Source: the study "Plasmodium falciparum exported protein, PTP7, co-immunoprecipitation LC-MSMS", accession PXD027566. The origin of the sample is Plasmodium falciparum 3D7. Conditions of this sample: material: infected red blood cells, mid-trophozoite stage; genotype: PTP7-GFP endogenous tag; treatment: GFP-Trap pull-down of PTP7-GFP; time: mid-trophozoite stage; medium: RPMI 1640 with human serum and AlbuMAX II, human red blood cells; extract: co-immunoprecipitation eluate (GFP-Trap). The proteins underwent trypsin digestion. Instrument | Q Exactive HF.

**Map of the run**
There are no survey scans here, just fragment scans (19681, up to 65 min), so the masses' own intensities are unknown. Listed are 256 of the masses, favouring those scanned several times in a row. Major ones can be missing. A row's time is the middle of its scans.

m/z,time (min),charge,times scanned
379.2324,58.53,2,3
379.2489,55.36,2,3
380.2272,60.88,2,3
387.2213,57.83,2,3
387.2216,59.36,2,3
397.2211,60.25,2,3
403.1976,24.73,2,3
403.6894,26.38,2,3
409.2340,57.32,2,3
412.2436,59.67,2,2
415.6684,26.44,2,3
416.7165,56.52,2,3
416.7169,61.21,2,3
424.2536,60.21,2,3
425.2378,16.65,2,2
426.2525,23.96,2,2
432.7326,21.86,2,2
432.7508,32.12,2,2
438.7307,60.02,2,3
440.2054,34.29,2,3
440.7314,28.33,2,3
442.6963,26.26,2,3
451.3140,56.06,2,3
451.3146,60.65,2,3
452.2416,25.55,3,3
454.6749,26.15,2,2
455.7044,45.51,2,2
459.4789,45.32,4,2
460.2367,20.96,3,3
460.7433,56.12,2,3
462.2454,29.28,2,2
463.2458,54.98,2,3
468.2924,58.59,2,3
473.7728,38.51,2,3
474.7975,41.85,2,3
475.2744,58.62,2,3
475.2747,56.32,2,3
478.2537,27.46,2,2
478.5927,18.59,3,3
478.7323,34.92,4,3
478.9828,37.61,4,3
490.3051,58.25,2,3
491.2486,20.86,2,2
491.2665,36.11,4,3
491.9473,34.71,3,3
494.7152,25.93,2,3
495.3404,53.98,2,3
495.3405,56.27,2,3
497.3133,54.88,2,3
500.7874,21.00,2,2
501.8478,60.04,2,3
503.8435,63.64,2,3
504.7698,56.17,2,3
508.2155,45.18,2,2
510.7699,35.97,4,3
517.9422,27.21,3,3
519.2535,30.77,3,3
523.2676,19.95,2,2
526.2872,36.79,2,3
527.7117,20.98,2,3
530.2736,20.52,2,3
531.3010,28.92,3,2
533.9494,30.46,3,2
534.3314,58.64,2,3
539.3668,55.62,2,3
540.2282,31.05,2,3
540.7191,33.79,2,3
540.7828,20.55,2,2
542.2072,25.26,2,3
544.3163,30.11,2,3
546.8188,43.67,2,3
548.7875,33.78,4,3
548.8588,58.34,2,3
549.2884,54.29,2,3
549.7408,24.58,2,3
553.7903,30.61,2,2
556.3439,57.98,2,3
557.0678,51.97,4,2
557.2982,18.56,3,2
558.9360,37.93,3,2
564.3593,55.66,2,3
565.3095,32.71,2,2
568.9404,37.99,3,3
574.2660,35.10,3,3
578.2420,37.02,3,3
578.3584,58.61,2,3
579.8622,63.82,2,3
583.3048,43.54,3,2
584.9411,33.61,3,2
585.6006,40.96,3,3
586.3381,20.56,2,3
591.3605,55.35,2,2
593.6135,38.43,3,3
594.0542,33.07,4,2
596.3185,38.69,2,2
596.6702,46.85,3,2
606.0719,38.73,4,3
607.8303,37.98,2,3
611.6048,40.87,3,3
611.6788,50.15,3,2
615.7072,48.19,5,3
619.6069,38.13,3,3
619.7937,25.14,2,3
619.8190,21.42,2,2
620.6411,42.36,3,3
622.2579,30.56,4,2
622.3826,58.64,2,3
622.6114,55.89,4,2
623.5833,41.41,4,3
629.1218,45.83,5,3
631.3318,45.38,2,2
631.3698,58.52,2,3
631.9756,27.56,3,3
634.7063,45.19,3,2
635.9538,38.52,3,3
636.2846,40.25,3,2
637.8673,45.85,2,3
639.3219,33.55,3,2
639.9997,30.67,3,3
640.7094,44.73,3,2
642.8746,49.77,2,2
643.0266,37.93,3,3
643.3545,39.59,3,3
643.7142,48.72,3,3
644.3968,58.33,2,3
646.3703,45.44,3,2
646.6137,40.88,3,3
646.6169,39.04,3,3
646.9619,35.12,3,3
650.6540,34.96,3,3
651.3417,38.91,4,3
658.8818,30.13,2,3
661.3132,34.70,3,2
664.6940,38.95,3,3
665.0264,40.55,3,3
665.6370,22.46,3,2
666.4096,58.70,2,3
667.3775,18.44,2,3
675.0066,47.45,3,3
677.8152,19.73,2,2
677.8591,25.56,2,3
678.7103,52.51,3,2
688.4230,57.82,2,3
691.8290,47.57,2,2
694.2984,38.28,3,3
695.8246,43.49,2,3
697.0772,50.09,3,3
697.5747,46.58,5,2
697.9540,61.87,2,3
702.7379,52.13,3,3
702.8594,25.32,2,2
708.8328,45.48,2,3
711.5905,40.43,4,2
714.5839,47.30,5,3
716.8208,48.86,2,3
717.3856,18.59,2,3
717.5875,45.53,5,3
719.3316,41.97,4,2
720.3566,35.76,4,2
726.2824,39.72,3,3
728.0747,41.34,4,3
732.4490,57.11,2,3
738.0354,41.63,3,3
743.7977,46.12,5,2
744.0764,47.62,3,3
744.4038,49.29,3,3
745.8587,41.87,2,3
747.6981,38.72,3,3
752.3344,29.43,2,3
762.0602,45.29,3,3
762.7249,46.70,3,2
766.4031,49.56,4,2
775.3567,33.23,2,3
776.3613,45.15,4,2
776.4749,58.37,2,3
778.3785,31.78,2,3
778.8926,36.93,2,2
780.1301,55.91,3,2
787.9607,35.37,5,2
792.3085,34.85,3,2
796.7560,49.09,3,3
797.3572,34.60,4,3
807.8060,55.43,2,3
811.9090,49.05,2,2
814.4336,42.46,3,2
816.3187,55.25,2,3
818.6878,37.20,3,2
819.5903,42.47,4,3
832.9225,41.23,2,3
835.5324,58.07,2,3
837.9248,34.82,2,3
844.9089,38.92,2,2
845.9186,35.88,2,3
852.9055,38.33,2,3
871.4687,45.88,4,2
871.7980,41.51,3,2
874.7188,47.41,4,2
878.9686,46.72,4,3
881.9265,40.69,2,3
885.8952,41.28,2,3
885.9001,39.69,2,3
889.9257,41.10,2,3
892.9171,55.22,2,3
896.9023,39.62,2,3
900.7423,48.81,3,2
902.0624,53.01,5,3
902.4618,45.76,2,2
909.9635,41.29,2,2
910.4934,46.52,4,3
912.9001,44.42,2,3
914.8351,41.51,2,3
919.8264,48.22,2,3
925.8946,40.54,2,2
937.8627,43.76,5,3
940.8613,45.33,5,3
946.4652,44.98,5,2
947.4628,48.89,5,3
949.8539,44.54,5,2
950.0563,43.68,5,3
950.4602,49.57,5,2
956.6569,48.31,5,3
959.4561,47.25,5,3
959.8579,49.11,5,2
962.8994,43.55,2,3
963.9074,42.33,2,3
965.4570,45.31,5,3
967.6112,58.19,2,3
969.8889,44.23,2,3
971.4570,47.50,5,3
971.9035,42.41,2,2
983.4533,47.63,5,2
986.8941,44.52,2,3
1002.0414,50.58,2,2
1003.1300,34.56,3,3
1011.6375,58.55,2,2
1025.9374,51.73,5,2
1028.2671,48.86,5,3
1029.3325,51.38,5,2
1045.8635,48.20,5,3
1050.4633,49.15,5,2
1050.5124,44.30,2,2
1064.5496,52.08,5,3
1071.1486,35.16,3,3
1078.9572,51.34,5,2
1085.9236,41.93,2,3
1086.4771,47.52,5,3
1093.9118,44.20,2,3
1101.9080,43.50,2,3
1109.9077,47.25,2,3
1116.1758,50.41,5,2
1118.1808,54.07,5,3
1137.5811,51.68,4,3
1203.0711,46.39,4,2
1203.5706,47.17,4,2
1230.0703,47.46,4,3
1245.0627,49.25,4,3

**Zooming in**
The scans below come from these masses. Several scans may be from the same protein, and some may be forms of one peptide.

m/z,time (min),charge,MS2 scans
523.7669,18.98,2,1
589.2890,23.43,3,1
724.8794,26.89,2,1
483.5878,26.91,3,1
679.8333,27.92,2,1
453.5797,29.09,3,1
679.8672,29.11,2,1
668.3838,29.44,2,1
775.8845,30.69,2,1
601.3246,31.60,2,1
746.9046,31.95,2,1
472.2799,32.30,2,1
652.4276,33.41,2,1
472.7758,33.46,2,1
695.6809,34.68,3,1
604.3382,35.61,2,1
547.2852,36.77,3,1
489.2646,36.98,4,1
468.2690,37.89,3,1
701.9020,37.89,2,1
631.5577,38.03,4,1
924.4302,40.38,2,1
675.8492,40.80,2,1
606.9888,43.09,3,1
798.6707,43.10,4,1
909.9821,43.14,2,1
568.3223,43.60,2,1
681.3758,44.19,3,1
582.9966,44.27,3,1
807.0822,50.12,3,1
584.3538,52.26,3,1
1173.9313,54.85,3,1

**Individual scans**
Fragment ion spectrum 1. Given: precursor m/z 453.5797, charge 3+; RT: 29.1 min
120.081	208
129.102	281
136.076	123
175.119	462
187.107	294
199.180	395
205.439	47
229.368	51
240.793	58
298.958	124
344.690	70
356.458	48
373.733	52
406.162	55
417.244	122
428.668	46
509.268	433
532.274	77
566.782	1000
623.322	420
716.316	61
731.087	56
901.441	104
Best hit: IIDVTERDIER
Est. probability: 0.99
Fragment assignments: {"y1+": 175.119, "y3+": 417.244, "y4+": 532.274, "y5++": 344.690, "y8++": 509.268, "y9++": 566.782, "y10++": 623.322, "y7-NH3+": 901.441, "a2+": 199.180}

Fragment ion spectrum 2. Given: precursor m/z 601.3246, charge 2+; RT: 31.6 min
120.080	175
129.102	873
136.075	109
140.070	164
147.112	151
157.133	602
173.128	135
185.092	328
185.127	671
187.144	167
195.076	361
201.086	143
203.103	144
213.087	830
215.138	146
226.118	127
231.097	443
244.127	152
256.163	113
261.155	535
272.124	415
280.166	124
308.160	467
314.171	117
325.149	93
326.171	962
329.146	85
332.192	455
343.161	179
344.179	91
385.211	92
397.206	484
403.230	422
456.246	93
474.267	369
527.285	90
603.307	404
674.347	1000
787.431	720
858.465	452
Best hit: ETLALAEAAANK
Est. probability: 0.99
Fragment assignments: {"y1+": 147.112, "y2+": 261.155, "y3+": 332.192, "y4+": 403.230, "y5+": 474.267, "y6+": 603.307, "y7+": 674.347, "y8+": 787.431, "y9+": 858.465, "b2+": 231.097, "b3+": 344.179, "y1-H2O+": 129.102, "y2-NH3+": 244.127, "y8-H2O++": 385.211, "b2-H2O+": 213.087, "b3-H2O+": 326.171, "b4-H2O+": 397.206, "a2+": 203.103, "internal-LA-CO": 157.133, "internal-LA": 185.127, "internal-TL-CO": 187.144, "internal-AE": 201.086, "internal-TL": 215.138, "internal-ALA": 256.163, "internal-AEA": 272.124, "internal-LAE": 314.171, "internal-AEAA": 343.161}

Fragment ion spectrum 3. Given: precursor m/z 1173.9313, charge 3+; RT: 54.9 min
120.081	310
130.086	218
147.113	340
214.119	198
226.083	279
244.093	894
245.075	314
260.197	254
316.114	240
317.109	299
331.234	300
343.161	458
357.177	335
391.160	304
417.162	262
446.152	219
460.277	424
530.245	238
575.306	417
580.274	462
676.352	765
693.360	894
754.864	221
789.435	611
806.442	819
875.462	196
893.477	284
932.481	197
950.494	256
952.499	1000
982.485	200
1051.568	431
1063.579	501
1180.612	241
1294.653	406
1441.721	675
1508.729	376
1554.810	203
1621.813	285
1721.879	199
Best hit: VDVEHLLSGLSNDELVNEIFNEVYLTDEAIK with an M+2 precursor
Est. probability: 0.99
Fragment assignments: {"y1+": 147.113, "y2+": 260.197, "y3+": 331.234, "y4+": 460.277, "y5+": 575.306, "y6+": 676.352, "y7+": 789.435, "y8+": 952.499, "y9+": 1051.568, "y10+": 1180.612, "y11+": 1294.653, "y12+": 1441.721, "y13+": 1554.810, "b5+": 580.274, "b6+": 693.360, "b7+": 806.442, "b8+": 893.477, "b9+": 950.494, "b10+": 1063.579, "b14+": 1508.729, "b14++": 754.864, "b15+": 1621.813, "b18++": 982.485, "y1-NH3+": 130.086, "b8-H2O+": 875.462, "b9-H2O+": 932.481, "internal-VN": 214.119, "internal-NE-H2O": 226.083, "internal-NE": 244.093, "internal-DE": 245.075, "internal-DEA": 316.114, "internal-SND": 317.109, "internal-VNE": 343.161, "internal-NEI": 357.177, "internal-FNE": 391.160, "internal-TDEA": 417.162, "internal-SNDE": 446.152, "imm. F": 120.081}

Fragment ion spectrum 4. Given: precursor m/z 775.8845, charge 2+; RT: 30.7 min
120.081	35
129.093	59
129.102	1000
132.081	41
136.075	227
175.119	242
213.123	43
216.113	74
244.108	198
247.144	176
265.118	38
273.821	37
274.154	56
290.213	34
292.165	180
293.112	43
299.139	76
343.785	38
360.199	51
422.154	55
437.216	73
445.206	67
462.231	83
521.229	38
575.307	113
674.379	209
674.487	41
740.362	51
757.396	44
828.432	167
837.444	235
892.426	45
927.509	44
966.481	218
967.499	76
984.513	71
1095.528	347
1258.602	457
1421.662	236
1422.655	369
Best hit: KYYEEYVITGER with an M+1 precursor
Est. probability: 0.99
Fragment assignments: {"y1+": 175.119, "y4+": 462.231, "y5+": 575.307, "y6+": 674.379, "y7+": 837.444, "y8+": 966.481, "y9+": 1095.528, "y10+": 1258.602, "y11+": 1421.662, "b2+": 292.165, "y4-NH3+": 445.206, "b2-H2O+": 274.154, "b3-H2O+": 437.216, "internal-YE-CO": 265.118, "internal-YE": 293.112, "internal-YEE": 422.154, "imm. Y": 136.075, "y11+ isotope": 1422.655}

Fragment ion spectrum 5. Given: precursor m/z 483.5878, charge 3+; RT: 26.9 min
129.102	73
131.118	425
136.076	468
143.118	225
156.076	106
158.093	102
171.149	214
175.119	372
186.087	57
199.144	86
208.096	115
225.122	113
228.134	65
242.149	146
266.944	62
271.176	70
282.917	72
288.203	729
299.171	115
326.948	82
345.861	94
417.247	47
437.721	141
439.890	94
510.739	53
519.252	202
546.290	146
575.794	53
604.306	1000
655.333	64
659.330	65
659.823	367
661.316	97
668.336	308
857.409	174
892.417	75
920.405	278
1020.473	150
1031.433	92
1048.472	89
Best hit: LQGIYGRDEEIR
Est. probability: 0.99
Fragment assignments: {"y1+": 175.119, "y2+": 288.203, "y3+": 417.247, "y4+": 546.290, "y5+": 661.316, "y7++": 437.721, "y8++": 519.252, "y9++": 575.794, "y10++": 604.306, "y11++": 668.336, "b2+": 242.149, "b3+": 299.171, "y1-NH3+": 158.093, "y7-NH3+": 857.409, "y8-NH3+": 1020.473, "y8-NH3++": 510.739, "y11-H2O++": 659.330, "y11-NH3++": 659.823, "b2-NH3+": 225.122, "a3+": 271.176, "internal-QG": 186.087, "imm. Y": 136.076}

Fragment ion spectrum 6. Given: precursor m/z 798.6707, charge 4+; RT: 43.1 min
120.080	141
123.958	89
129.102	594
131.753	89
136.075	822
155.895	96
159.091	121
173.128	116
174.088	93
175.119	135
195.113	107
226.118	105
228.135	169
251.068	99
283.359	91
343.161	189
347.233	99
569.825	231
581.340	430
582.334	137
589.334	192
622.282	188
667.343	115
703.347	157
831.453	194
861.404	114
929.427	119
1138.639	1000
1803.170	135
Best hit: LNDLKELTQNYVYSNKEPPIELQNSLK with an M+1 precursor
Est. probability: 0.50
Could also be: LNDLKELTQN(+0.98)YVYSNKEPPIELQNSLK (0.05); something unlisted (0.45)
Deamidation and a 13C precursor both add about 1 Da.
Fragment assignments, taking the likeliest candidate: {"y3+": 347.233, "y5+": 589.334, "y7+": 831.453, "y10+": 1138.639, "y10++": 569.825, "b2+": 228.135, "b3+": 343.161, "y1-H2O+": 129.102, "internal-PP": 195.113, "imm. Y": 136.075}

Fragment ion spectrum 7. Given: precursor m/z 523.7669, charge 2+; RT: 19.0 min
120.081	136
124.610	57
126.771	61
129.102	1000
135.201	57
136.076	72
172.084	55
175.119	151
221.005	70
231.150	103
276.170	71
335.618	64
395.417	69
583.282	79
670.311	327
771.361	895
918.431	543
Best hit: KFTSGTSYR
Est. probability: 0.99
Fragment assignments: {"y1+": 175.119, "y5+": 583.282, "y6+": 670.311, "y7+": 771.361, "y8+": 918.431, "b2+": 276.170, "imm. F": 120.081, "imm. Y": 136.076}

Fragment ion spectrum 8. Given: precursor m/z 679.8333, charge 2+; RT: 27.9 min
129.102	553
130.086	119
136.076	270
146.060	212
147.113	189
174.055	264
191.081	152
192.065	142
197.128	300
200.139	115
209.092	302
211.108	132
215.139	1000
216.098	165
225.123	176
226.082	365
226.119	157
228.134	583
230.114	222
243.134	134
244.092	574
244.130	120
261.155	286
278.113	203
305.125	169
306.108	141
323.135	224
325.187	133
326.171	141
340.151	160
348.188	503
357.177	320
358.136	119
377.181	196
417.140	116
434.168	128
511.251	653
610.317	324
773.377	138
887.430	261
Best hit: ELTQNYVYSNK
Est. probability: 0.99
Fragment assignments: {"y1+": 147.113, "y2+": 261.155, "y3+": 348.188, "y4+": 511.251, "y5+": 610.317, "y6+": 773.377, "y7+": 887.430, "b2+": 243.134, "y1-H2O+": 129.102, "y1-NH3+": 130.086, "y2-NH3+": 244.130, "b2-H2O+": 225.123, "b3-H2O+": 326.171, "a2+": 215.139, "internal-TQ": 230.114, "internal-NY": 278.113, "internal-NYV": 377.181, "imm. Y": 136.076}

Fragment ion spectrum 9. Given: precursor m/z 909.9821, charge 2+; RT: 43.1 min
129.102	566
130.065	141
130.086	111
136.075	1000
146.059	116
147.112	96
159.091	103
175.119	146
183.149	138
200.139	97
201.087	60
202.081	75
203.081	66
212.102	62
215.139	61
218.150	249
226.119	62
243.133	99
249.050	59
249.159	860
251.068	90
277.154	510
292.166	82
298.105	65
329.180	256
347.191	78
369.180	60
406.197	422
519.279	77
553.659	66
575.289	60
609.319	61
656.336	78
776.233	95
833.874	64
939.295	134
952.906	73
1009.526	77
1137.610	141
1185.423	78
Best hit: YLELYKETVAYVEAK
Est. probability: 0.99
Fragment assignments: {"y1+": 147.112, "y2+": 218.150, "y3+": 347.191, "y5+": 609.319, "y9+": 1009.526, "y10+": 1137.610, "b2+": 277.154, "b3+": 406.197, "b4+": 519.279, "y1-H2O+": 129.102, "y1-NH3+": 130.086, "y2-H2O+": 200.139, "y3-H2O+": 329.180, "a2+": 249.159, "internal-EA": 201.087, "internal-LE-CO": 215.139, "internal-LE": 243.133, "internal-YK": 292.166, "imm. Y": 136.075}

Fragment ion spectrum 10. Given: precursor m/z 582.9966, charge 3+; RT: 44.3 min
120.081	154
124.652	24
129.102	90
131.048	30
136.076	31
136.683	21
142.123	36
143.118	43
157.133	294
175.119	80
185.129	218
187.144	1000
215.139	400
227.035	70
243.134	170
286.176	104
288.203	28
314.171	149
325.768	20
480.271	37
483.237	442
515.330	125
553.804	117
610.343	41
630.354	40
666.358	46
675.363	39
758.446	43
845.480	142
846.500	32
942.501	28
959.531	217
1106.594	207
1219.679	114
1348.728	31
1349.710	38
Best hit: TLAIELFNSKDNLIR
Est. probability: 0.99
Fragment assignments: {"y1+": 175.119, "y2+": 288.203, "y4+": 515.330, "y5+": 630.354, "y6+": 758.446, "y7+": 845.480, "y8+": 959.531, "y8++": 480.271, "y9+": 1106.594, "y9++": 553.804, "y10+": 1219.679, "y10++": 610.343, "y11+": 1348.728, "b2+": 215.139, "b3+": 286.176, "y8-NH3+": 942.501, "y11-NH3++": 666.358, "a2+": 187.144, "internal-LA-CO": 157.133, "internal-LA": 185.129, "internal-IE": 243.134, "internal-AIE": 314.171, "imm. F": 120.081}

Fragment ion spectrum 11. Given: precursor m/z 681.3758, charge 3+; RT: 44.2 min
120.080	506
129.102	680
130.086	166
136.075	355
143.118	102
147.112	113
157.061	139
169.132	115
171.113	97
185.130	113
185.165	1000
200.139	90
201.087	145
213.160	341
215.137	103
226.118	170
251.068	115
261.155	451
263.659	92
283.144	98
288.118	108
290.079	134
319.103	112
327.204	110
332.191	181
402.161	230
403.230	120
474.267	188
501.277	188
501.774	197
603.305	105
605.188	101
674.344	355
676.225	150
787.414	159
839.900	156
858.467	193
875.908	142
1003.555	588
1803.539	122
Against scan 2, this peptide measures about 840.47 Da heavier. The peaks in common include that scan's y1+, y2+, y3+, y4+, y5+, y6+, y7+ and y9+.
Best hit: IVNSAEVKETLALAEAAANK
Est. probability: 0.99
Fragment assignments: {"y1+": 147.112, "y2+": 261.155, "y3+": 332.191, "y4+": 403.230, "y5+": 474.267, "y6+": 603.305, "y7+": 674.344, "y9+": 858.467, "b2+": 213.160, "b3+": 327.204, "y1-H2O+": 129.102, "y1-NH3+": 130.086, "a2+": 185.165, "internal-SAE": 288.118, "internal-NSAE": 402.161}

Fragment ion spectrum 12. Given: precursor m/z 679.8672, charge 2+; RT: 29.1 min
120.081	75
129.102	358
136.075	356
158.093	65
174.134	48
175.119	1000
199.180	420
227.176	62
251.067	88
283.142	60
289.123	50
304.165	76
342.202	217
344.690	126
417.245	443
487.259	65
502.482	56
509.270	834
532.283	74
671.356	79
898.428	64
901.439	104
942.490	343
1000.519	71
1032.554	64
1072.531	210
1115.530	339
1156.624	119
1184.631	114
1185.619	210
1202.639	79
Same neutral mass as scan 1, at another charge and at about the same time. Recurring here: that scan's y1+, y3+, y5++ and y8++.
Best hit: IIDVTERDIER
Est. probability: 0.99
Fragment assignments: {"y1+": 175.119, "y2+": 304.165, "y3+": 417.245, "y5++": 344.690, "y8++": 509.270, "b2+": 227.176, "b3+": 342.202, "b6+": 671.356, "b8+": 942.490, "y1-NH3+": 158.093, "y7-NH3+": 901.439, "y9-NH3+": 1115.530, "a2+": 199.180}

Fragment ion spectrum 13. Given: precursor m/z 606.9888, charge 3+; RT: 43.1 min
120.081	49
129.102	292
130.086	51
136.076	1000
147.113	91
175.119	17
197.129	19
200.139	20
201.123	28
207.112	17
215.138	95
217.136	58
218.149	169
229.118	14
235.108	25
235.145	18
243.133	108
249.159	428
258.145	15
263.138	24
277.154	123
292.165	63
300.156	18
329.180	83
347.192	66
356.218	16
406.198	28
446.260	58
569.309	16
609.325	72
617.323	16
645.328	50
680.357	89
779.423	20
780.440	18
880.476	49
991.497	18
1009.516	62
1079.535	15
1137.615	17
The same neutral mass as scan 9, at another charge and at about the same time. Shared peaks include that scan's b2+, b3+, y1+, y2+, y3+, y5+, y9+ and y10+.
Best hit: YLELYKETVAYVEAK
Est. probability: 0.99
Fragment assignments: {"y1+": 147.113, "y2+": 218.149, "y3+": 347.192, "y4+": 446.260, "y5+": 609.325, "y6+": 680.357, "y7+": 779.423, "y8+": 880.476, "y9+": 1009.516, "y10+": 1137.615, "y10++": 569.309, "b2+": 277.154, "b3+": 406.198, "y1-H2O+": 129.102, "y1-NH3+": 130.086, "y2-H2O+": 200.139, "y2-NH3+": 201.123, "y3-H2O+": 329.180, "y9-H2O+": 991.497, "a2+": 249.159, "internal-AY-CO": 207.112, "internal-LE-CO": 215.138, "internal-VE": 229.118, "internal-AY": 235.108, "internal-YV-CO": 235.145, "internal-LE": 243.133, "internal-KE": 258.145, "internal-YV": 263.138, "internal-YK": 292.165, "internal-VEA": 300.156, "internal-LEL": 356.218, "imm. Y": 136.076}

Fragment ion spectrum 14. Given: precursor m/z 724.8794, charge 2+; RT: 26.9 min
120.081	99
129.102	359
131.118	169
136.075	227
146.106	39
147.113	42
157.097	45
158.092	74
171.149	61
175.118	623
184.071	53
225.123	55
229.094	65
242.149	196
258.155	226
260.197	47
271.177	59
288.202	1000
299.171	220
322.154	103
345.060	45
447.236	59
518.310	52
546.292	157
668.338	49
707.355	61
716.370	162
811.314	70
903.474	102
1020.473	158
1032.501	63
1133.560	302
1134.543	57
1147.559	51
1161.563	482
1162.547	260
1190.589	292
The same neutral mass as scan 5, in a different charge state and at about the same time. The peaks in common include that scan's b2+, b3+, y1+, y2+, y4+ and y11++.
Best hit: LQGIYGRDEEIR
Est. probability: 0.99
Fragment assignments: {"y1+": 175.118, "y2+": 288.202, "y4+": 546.292, "y11++": 668.338, "b2+": 242.149, "b3+": 299.171, "b8+": 903.474, "b9+": 1032.501, "b10+": 1161.563, "y1-NH3+": 158.092, "y8-NH3+": 1020.473, "y9-NH3+": 1133.560, "y10-NH3+": 1190.589, "b2-NH3+": 225.123, "a3+": 271.177, "precursor-NH3++": 716.370, "imm. Y": 136.075}

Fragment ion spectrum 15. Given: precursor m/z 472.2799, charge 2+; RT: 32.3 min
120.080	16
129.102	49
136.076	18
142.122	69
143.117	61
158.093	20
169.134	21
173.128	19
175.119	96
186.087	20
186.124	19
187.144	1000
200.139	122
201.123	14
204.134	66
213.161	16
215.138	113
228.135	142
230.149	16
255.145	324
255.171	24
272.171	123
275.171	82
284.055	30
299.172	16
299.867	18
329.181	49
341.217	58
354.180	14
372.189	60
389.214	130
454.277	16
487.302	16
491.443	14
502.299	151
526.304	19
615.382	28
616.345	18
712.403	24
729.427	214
Best hit: TINILNAGK
Est. probability: 0.90
Fragment assignments: {"y2+": 204.134, "y3+": 275.171, "y4+": 389.214, "y5+": 502.299, "y6+": 615.382, "y7+": 729.427, "b2+": 215.138, "b3+": 329.181, "y1-H2O+": 129.102, "y2-H2O+": 186.124, "y4-NH3+": 372.189, "y7-NH3+": 712.403, "a2+": 187.144, "internal-NA-CO": 158.093, "internal-NA": 186.087, "internal-IN-CO": 200.139, "internal-IN": 228.135, "internal-LNA": 299.172, "internal-INI": 341.217}

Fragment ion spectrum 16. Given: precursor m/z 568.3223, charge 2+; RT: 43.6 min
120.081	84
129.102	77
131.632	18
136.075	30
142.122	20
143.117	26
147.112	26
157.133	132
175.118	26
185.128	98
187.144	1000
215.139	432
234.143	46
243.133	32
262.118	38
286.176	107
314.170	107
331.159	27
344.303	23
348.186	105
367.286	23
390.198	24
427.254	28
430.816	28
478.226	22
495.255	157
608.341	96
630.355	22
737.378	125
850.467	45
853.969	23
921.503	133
Relative to scan 10, the neutral mass is about 611.34 Da lighter. The peaks in common include scan 10's b2+ and b3+. Shifted by that mass: scan 10's y6+ to 147.112 (y1+ here), y7+ to 234.143 (y2+ here), y8+ to 348.186 (y3+ here), y9+ to 495.255 (y4+ here), y10+ to 608.341 (y5+ here).
Best hit: TLAIELFNSK
Est. probability: 0.99
Fragment assignments: {"y1+": 147.112, "y2+": 234.143, "y3+": 348.186, "y4+": 495.255, "y5+": 608.341, "y6+": 737.378, "y7+": 850.467, "y8+": 921.503, "b2+": 215.139, "b3+": 286.176, "y1-H2O+": 129.102, "y3-NH3+": 331.159, "y4-NH3+": 478.226, "a2+": 187.144, "internal-LA-CO": 157.133, "internal-LA": 185.128, "internal-IE": 243.133, "internal-FN": 262.118, "internal-AIE": 314.170, "internal-LAIE": 427.254, "imm. F": 120.081}

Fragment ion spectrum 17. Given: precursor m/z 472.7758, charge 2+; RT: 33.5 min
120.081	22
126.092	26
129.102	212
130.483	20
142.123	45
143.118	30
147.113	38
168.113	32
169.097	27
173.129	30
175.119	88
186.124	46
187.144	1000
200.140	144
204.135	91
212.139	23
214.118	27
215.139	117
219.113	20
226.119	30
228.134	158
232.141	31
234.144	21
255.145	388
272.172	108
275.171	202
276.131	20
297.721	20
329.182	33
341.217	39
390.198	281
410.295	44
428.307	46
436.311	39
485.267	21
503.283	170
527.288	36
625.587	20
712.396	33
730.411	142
Compared with scan 15, this peptide measures about 0.99 Da heavier. Shared peaks include that scan's b2+, b3+, y2+ and y3+. Shifted by that mass: that scan's y4+ to 390.198, y5+ to 503.283, y7+ to 730.411.
Best hit: TINILN(+0.98)AGK
Est. probability: 0.99
Fragment assignments: {"y1+": 147.113, "y2+": 204.135, "y3+": 275.171, "y4+": 390.198, "y5+": 503.283, "y7+": 730.411, "b2+": 215.139, "b3+": 329.182, "y1-H2O+": 129.102, "y2-H2O+": 186.124, "a2+": 187.144, "internal-IN-CO": 200.140, "internal-IN": 228.134, "internal-INI": 341.217}

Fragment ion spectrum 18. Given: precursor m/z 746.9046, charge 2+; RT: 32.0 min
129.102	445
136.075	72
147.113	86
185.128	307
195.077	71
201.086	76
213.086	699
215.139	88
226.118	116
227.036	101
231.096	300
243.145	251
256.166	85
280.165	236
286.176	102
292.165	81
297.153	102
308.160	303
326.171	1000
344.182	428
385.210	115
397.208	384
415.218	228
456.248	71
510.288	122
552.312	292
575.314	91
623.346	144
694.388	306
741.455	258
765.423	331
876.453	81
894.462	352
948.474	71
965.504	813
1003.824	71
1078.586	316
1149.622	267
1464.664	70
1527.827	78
Compared with scan 2, this peptide measures about 291.16 Da heavier. The peaks in common include that scan's b2+, b3+ and y1+. Moved by the same mass: that scan's y2+ to 552.312 (y4+ here), y3+ to 623.346 (y5+ here), y4+ to 694.388 (y6+ here), y5+ to 765.423 (y7+ here), y6+ to 894.462 (y8+ here).
Best hit: ETLALAEAAANKYK
Est. probability: 0.99
Fragment assignments: {"y1+": 147.113, "y4+": 552.312, "y5+": 623.346, "y6+": 694.388, "y7+": 765.423, "y8+": 894.462, "y9+": 965.504, "y10+": 1078.586, "y11+": 1149.622, "y11++": 575.314, "b2+": 231.096, "b3+": 344.182, "b4+": 415.218, "y1-H2O+": 129.102, "y2-H2O+": 292.165, "y8-H2O+": 876.453, "y9-NH3+": 948.474, "b2-H2O+": 213.086, "b3-H2O+": 326.171, "b4-H2O+": 397.208, "b5-H2O+": 510.288, "internal-LA": 185.128, "internal-AE": 201.086, "internal-TL": 215.139, "internal-NK": 243.145, "internal-ALA": 256.166, "internal-TLA": 286.176, "internal-ALAE": 385.210, "imm. Y": 136.075}

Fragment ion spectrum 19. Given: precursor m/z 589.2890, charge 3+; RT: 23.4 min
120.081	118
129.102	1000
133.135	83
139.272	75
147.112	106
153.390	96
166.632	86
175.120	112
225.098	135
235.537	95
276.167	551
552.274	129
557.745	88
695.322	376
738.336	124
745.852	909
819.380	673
Best hit: KFTSGTSYRGEFETR
Est. probability: 0.99
Fragment assignments: {"y1+": 175.120, "y4+": 552.274, "y6+": 738.336, "y12++": 695.322, "y14++": 819.380, "b2+": 276.167, "b13++": 745.852, "imm. F": 120.081}

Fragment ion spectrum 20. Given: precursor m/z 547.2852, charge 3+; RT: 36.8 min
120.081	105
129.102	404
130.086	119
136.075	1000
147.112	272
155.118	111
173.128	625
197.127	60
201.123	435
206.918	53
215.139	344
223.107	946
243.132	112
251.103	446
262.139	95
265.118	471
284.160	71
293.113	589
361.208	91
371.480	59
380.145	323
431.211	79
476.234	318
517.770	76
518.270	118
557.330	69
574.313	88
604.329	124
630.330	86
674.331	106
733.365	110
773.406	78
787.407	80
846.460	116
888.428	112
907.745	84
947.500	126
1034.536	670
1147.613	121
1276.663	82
Best hit: LSYEISTLEKDVDK
Est. probability: 0.99
Fragment assignments: {"y1+": 147.112, "y2+": 262.139, "y3+": 361.208, "y4+": 476.234, "y5+": 604.329, "y6+": 733.365, "y7+": 846.460, "y8+": 947.500, "y9+": 1034.536, "y9++": 517.770, "y10+": 1147.613, "y10++": 574.313, "y11+": 1276.663, "b2+": 201.123, "y1-H2O+": 129.102, "y1-NH3+": 130.086, "a2+": 173.128, "internal-TL-H2O": 197.127, "internal-TL": 215.139, "internal-SY-CO": 223.107, "internal-EI": 243.132, "internal-SY": 251.103, "internal-YE-CO": 265.118, "internal-YE": 293.113, "internal-SYE": 380.145, "internal-EIST": 431.211, "imm. Y": 136.075}

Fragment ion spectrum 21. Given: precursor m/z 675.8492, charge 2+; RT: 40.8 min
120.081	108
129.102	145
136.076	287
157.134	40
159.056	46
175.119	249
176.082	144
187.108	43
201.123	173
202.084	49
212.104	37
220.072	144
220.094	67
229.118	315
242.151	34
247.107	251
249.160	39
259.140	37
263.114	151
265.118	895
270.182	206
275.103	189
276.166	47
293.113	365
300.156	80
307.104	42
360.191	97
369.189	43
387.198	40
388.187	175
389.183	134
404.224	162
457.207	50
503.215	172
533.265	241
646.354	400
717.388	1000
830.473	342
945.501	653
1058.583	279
Best hit: EYIDIALEQTR
Est. probability: 0.99
Fragment assignments: {"y1+": 175.119, "y2+": 276.166, "y3+": 404.224, "y4+": 533.265, "y5+": 646.354, "y6+": 717.388, "y7+": 830.473, "y8+": 945.501, "y9+": 1058.583, "b2+": 293.113, "y2-NH3+": 259.140, "y3-NH3+": 387.198, "b2-H2O+": 275.103, "b3-H2O+": 388.187, "b4-H2O+": 503.215, "a2+": 265.118, "internal-ID-CO": 201.123, "internal-ID": 229.118, "internal-DIA": 300.156, "imm. Y": 136.076}

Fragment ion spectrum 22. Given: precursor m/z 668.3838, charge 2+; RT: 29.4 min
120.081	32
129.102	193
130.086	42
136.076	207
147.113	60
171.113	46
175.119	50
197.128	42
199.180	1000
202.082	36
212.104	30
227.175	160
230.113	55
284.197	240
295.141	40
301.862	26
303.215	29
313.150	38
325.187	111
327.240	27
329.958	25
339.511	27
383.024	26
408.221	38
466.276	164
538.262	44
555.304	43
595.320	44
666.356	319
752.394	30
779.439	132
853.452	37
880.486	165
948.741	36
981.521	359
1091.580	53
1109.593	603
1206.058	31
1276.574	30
Best hit: LIGATTIAEYRK
Est. probability: 0.99
Fragment assignments: {"y1+": 147.113, "y2+": 303.215, "y3+": 466.276, "y4+": 595.320, "y5+": 666.356, "y6+": 779.439, "y7+": 880.486, "y10+": 1109.593, "y10++": 555.304, "b2+": 227.175, "b3+": 284.197, "y1-H2O+": 129.102, "y1-NH3+": 130.086, "y10-H2O+": 1091.580, "a2+": 199.180, "internal-IG": 171.113, "internal-GAT-H2O": 212.104, "internal-GAT": 230.113, "imm. Y": 136.076}

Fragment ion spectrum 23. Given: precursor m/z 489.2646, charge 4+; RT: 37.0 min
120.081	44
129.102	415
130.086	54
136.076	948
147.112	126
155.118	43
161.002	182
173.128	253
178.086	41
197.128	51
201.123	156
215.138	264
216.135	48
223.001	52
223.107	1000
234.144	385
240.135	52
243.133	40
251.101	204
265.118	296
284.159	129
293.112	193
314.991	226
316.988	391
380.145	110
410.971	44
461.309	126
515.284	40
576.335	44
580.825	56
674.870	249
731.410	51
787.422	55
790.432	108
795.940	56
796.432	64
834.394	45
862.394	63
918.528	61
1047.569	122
Relative to scan 20, the neutral mass is about 314.20 Da heavier. The peaks in common include that scan's b2+ and y1+. Moved by the same mass, divided by the ion's charge: that scan's y2+ to 576.335 (y5+ here), y4+ to 790.432 (y7+ here), y5+ to 918.528 (y8+ here), y6+ to 1047.569 (y9+ here), y9++ to 674.870 (y12++ here).
Best hit: LSYEISTLEKDVDKVSK
Est. probability: 0.99
Fragment assignments: {"y1+": 147.112, "y2+": 234.144, "y4+": 461.309, "y5+": 576.335, "y7+": 790.432, "y8+": 918.528, "y9+": 1047.569, "y10++": 580.825, "y12++": 674.870, "y13++": 731.410, "y14++": 795.940, "b2+": 201.123, "y1-H2O+": 129.102, "y1-NH3+": 130.086, "y2-H2O+": 216.135, "y9-H2O++": 515.284, "y14-NH3++": 787.422, "a2+": 173.128, "internal-TL-H2O": 197.128, "internal-TL": 215.138, "internal-SY-CO": 223.107, "internal-EI": 243.133, "internal-SY": 251.101, "internal-YE-CO": 265.118, "internal-YE": 293.112, "internal-SYE": 380.145, "imm. Y": 136.076}

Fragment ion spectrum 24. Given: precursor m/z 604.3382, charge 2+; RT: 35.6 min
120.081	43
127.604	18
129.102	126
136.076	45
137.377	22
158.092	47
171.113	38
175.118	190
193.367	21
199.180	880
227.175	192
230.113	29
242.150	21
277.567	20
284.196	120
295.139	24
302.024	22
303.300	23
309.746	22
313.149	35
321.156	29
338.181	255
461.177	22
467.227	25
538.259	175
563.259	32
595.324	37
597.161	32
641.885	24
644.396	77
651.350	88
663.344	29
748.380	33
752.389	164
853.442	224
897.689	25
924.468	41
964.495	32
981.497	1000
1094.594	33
Compared with scan 22, this peptide measures about 128.09 Da lighter. Recurring here: scan 22's b2+ and b3+. Shifted by that mass: that scan's y2+ to 175.118 (y1+ here), y3+ to 338.181 (y2+ here), y4+ to 467.227 (y3+ here), y5+ to 538.259 (y4+ here), y6+ to 651.350 (y5+ here).
Best hit: LIGATTIAEYR
Est. probability: 0.99
Fragment assignments: {"y1+": 175.118, "y2+": 338.181, "y3+": 467.227, "y4+": 538.259, "y5+": 651.350, "y6+": 752.389, "y7+": 853.442, "y8+": 924.468, "y9+": 981.497, "y10+": 1094.594, "b2+": 227.175, "b3+": 284.196, "y1-NH3+": 158.092, "y2-NH3+": 321.156, "a2+": 199.180, "precursor-H2O++": 595.324, "internal-IG": 171.113, "internal-GAT": 230.113, "internal-IGA": 242.150, "imm. Y": 136.076}

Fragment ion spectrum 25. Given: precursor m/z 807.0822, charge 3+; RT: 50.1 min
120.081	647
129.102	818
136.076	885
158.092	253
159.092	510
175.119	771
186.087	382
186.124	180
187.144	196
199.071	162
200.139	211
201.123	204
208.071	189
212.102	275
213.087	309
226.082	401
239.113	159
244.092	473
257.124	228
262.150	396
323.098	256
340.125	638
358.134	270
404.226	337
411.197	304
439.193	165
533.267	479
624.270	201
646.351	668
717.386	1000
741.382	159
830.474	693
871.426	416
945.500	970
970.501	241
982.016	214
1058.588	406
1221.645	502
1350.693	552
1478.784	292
Best hit: ENNVNAANLKEYIDIALEQTR with an M+1 precursor
Est. probability: 0.95
Fragment assignments: {"y1+": 175.119, "y3+": 404.226, "y4+": 533.267, "y5+": 646.351, "y6+": 717.386, "y7+": 830.474, "y8+": 945.500, "y9+": 1058.588, "y10+": 1221.645, "y11+": 1350.693, "y12+": 1478.784, "b2+": 244.092, "b3+": 358.134, "y1-NH3+": 158.092, "b2-H2O+": 226.082, "b3-H2O+": 340.125, "b4-H2O+": 439.193, "b6-H2O+": 624.270, "internal-NA": 186.087, "internal-NAA": 257.124, "imm. Y": 136.076}

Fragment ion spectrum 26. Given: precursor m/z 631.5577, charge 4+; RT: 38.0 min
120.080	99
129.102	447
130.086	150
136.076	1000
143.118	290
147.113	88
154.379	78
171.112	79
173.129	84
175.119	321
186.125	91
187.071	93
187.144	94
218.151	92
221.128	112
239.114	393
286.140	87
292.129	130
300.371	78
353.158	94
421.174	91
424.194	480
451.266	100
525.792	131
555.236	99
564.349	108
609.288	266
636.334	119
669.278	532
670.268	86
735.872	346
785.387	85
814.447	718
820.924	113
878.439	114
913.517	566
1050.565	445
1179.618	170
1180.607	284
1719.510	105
Best hit: THNAMNVDAVYQEHVSYIYLR
Est. probability: 0.99
Fragment assignments: {"y1+": 175.119, "y3+": 451.266, "y4+": 564.349, "y6+": 814.447, "y7+": 913.517, "y8+": 1050.565, "y8++": 525.792, "y9+": 1179.618, "y11++": 735.872, "y13++": 820.924, "y14++": 878.439, "b2+": 239.114, "b3+": 353.158, "b4+": 424.194, "b5+": 555.236, "b6+": 669.278, "internal-AV-CO": 143.118, "internal-AV": 171.112, "internal-DA": 187.071, "internal-VDA": 286.140, "internal-YQ": 292.129, "internal-YQE": 421.174, "imm. Y": 136.076}

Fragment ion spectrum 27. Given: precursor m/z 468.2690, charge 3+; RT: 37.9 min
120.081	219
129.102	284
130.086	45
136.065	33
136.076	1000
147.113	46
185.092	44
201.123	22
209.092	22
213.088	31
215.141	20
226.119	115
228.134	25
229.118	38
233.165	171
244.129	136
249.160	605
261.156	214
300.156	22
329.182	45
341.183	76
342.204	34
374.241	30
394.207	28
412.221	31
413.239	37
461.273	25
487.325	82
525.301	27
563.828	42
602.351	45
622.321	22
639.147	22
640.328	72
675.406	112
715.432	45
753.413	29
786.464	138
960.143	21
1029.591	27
Best hit: YLPDKAIDLLNK
Est. probability: 0.99
Fragment assignments: {"y1+": 147.113, "y2+": 261.156, "y3+": 374.241, "y4+": 487.325, "y5+": 602.351, "y6+": 715.432, "y7+": 786.464, "y9+": 1029.591, "y10++": 563.828, "y1-H2O+": 129.102, "y1-NH3+": 130.086, "y2-NH3+": 244.129, "a2+": 249.160, "internal-PD-CO": 185.092, "internal-ID-CO": 201.123, "internal-PD": 213.088, "internal-LN": 228.134, "internal-ID": 229.118, "internal-AID": 300.156, "internal-PDK": 341.183, "internal-IDL": 342.204, "internal-PDKA": 412.221, "internal-AIDL": 413.239, "internal-PDKAI": 525.301, "internal-PDKAID": 640.328, "imm. Y": 136.076}

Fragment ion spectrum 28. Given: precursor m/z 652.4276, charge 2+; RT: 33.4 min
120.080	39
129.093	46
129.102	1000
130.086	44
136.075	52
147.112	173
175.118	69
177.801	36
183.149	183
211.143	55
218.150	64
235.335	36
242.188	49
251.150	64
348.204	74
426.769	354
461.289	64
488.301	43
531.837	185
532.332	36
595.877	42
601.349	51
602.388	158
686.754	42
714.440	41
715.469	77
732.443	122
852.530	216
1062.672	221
Best hit: LKPIHILSALAK
Est. probability: 0.99
Fragment assignments: {"y1+": 147.112, "y2+": 218.150, "y6+": 602.388, "y7+": 715.469, "y8+": 852.530, "y8++": 426.769, "y10+": 1062.672, "y10++": 531.837, "y11++": 595.877, "b2+": 242.188, "y1-H2O+": 129.102, "y1-NH3+": 130.086, "internal-PI-CO": 183.149, "internal-PI": 211.143, "internal-IH": 251.150, "internal-PIH": 348.204, "internal-PIHI": 461.289}

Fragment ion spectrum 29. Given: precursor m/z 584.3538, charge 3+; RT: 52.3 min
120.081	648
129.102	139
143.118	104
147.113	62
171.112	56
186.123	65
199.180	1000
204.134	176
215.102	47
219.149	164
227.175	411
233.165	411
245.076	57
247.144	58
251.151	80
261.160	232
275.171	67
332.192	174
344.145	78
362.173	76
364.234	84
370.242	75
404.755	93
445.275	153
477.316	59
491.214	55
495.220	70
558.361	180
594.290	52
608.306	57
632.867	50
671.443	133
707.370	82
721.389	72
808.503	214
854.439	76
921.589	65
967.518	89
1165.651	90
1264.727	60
Best hit: IILFVDEIHLLLGAGK
Est. probability: 0.99
Fragment assignments: {"y1+": 147.113, "y2+": 204.134, "y3+": 275.171, "y4+": 332.192, "y5+": 445.275, "y6+": 558.361, "y7+": 671.443, "y8+": 808.503, "y8++": 404.755, "y9+": 921.589, "y11+": 1165.651, "y12+": 1264.727, "y12++": 632.867, "b2+": 227.175, "y1-H2O+": 129.102, "y2-H2O+": 186.123, "a2+": 199.180, "internal-LG-CO": 143.118, "internal-LG": 171.112, "internal-VD": 215.102, "internal-FV-CO": 219.149, "internal-LF-CO": 233.165, "internal-DE": 245.076, "internal-FV": 247.144, "internal-IH": 251.151, "internal-LF": 261.160, "internal-VDE": 344.145, "internal-FVD": 362.173, "internal-IHL": 364.234, "internal-IHLL": 477.316, "internal-FVDE": 491.214, "internal-DEIH": 495.220, "imm. F": 120.081}

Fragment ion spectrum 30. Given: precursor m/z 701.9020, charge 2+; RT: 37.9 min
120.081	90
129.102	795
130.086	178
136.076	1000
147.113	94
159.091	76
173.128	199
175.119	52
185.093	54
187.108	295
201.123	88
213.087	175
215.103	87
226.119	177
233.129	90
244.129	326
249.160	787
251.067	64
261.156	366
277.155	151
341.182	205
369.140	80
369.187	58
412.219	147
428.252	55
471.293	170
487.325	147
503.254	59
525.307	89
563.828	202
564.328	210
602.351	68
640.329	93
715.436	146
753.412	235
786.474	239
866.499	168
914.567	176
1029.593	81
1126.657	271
Same neutral mass as scan 27, at another charge and at about the same time. Shared peaks include scan 27's y1+, y2+, y4+, y5+, y6+, y7+, y9+ and y10++.
Best hit: YLPDKAIDLLNK
Est. probability: 0.99
Fragment assignments: {"y1+": 147.113, "y2+": 261.156, "y4+": 487.325, "y5+": 602.351, "y6+": 715.436, "y7+": 786.474, "y8+": 914.567, "y9+": 1029.593, "y10+": 1126.657, "y10++": 563.828, "b2+": 277.155, "y1-H2O+": 129.102, "y1-NH3+": 130.086, "y2-NH3+": 244.129, "a2+": 249.160, "internal-PD-CO": 185.093, "internal-PD": 213.087, "internal-PDK": 341.182, "internal-PDKA": 412.219, "internal-DKAI": 428.252, "internal-PDKAI": 525.307, "internal-PDKAID": 640.329, "imm. Y": 136.076, "y10++ isotope": 564.328}

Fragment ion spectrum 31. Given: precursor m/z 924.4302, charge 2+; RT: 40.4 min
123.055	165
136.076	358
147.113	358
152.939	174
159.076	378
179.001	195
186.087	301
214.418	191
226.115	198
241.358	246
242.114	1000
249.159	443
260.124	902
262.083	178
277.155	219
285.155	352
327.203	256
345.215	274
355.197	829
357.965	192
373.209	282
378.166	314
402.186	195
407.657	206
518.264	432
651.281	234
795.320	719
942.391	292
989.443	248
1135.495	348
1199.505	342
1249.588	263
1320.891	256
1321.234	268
Best hit: TGTLYIEQFGSNM(+15.99)NEK
Est. probability: 0.99
Fragment assignments: {"y1+": 147.113, "y5+": 651.281, "y7+": 795.320, "y8+": 942.391, "y10+": 1199.505, "b2+": 159.076, "b3+": 260.124, "b4+": 373.209, "y10-CH4SO+": 1135.495, "b3-H2O+": 242.114, "b4-H2O+": 355.197, "b5-H2O+": 518.264, "a4+": 345.215, "internal-LY-CO": 249.159, "internal-LY": 277.155, "imm. Y": 136.076}

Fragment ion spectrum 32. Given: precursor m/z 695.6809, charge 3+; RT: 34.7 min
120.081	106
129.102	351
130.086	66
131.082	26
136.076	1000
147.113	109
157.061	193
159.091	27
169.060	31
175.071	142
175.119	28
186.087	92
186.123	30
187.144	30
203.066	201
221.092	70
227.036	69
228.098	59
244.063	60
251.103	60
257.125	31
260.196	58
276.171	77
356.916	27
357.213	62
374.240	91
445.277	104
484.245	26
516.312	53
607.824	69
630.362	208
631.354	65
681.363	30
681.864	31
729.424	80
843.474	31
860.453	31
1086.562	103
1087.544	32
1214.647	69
Best hit: SDYGSTLFKENNVNAANLK
Est. probability: 0.99
Fragment assignments: {"y1+": 147.113, "y2+": 260.196, "y3+": 374.240, "y4+": 445.277, "y5+": 516.312, "y6+": 630.362, "y7+": 729.424, "y8+": 843.474, "y10+": 1086.562, "y11+": 1214.647, "y11++": 607.824, "y12++": 681.363, "y16++": 860.453, "b2+": 203.066, "y1-H2O+": 129.102, "y1-NH3+": 130.086, "y3-NH3+": 357.213, "a2+": 175.071, "internal-NA": 186.087, "internal-YG": 221.092, "internal-NAA": 257.125, "internal-FK": 276.171, "imm. F": 120.081, "imm. Y": 136.076, "y12++ isotope": 681.864}

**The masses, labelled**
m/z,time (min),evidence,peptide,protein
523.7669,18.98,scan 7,KFTSGTSYR,Heat shock protein 101 (Q8IIJ8)
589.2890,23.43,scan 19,KFTSGTSYRGEFETR,Heat shock protein 101 (Q8IIJ8)
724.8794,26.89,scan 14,LQGIYGRDEEIR,Heat shock protein 101 (Q8IIJ8)
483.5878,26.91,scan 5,LQGIYGRDEEIR,Heat shock protein 101 (Q8IIJ8)
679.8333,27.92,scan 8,ELTQNYVYSNK,Heat shock protein 101 (Q8IIJ8)
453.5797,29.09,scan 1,IIDVTERDIER,Heat shock protein 101 (Q8IIJ8)
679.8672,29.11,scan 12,IIDVTERDIER,Heat shock protein 101 (Q8IIJ8)
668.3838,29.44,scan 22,LIGATTIAEYRK,Heat shock protein 101 (Q8IIJ8)
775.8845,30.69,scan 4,KYYEEYVITGER with an M+1 precursor,Heat shock protein 101 (Q8IIJ8)
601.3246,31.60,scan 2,ETLALAEAAANK,Heat shock protein 101 (Q8IIJ8)
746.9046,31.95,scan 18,ETLALAEAAANKYK,Heat shock protein 101 (Q8IIJ8)
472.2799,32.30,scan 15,TINILNAGK,Heat shock protein 101 (Q8IIJ8)
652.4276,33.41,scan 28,LKPIHILSALAK,Heat shock protein 101 (Q8IIJ8)
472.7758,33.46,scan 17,TINILN(+0.98)AGK,Heat shock protein 101 (Q8IIJ8)
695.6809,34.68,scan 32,SDYGSTLFKENNVNAANLK,Heat shock protein 101 (Q8IIJ8)
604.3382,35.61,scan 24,LIGATTIAEYR,Heat shock protein 101 (Q8IIJ8)
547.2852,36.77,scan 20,LSYEISTLEKDVDK,Heat shock protein 101 (Q8IIJ8)
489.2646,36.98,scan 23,LSYEISTLEKDVDKVSK,Heat shock protein 101 (Q8IIJ8)
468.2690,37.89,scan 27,YLPDKAIDLLNK,Heat shock protein 101 (Q8IIJ8)
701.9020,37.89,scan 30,YLPDKAIDLLNK,Heat shock protein 101 (Q8IIJ8)
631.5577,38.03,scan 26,THNAMNVDAVYQEHVSYIYLR,Heat shock protein 101 (Q8IIJ8)
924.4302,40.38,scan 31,TGTLYIEQFGSNM(+15.99)NEK,Heat shock protein 101 (Q8IIJ8)
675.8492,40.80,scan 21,EYIDIALEQTR,Heat shock protein 101 (Q8IIJ8)
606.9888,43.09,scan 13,YLELYKETVAYVEAK,Heat shock protein 101 (Q8IIJ8)
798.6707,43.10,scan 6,LNDLKELTQNYVYSNKEPPIELQNSLK with an M+1 precursor (only a guess),"Heat shock protein 101 (Q8IIJ8), if the peptide is right"
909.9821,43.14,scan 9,YLELYKETVAYVEAK,Heat shock protein 101 (Q8IIJ8)
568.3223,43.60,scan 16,TLAIELFNSK,Heat shock protein 101 (Q8IIJ8)
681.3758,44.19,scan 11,IVNSAEVKETLALAEAAANK,Heat shock protein 101 (Q8IIJ8)
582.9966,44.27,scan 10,TLAIELFNSKDNLIR,Heat shock protein 101 (Q8IIJ8)
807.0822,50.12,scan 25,ENNVNAANLKEYIDIALEQTR with an M+1 precursor,Heat shock protein 101 (Q8IIJ8)
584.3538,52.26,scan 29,IILFVDEIHLLLGAGK,Heat shock protein 101 (Q8IIJ8)
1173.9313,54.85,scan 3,VDVEHLLSGLSNDELVNEIFNEVYLTDEAIK with an M+2 precursor,Heat shock protein 101 (Q8IIJ8)

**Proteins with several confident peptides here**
- Scans 1, 2, 3, 4, 5, 7, 8, 9, 10, 11, 12, 13, 14, 15, 16, 17, 18, 19, 20, 21, 22, 23, 24, 25, 26, 27, 28, 29, 30, 31 and 32: 26 peptides of Heat shock protein 101 (PF3D7_1116800, Q8IIJ8). These scans cover residues 41-49, 60-101, 112-133, 137-167, 185-200, 206-217, 273-287, 302-317, 339-350, 414-425, 440-467, 486-497, 513-523, 540-575 and 650-664 of its 906 residues. Scan 6 may belong here too.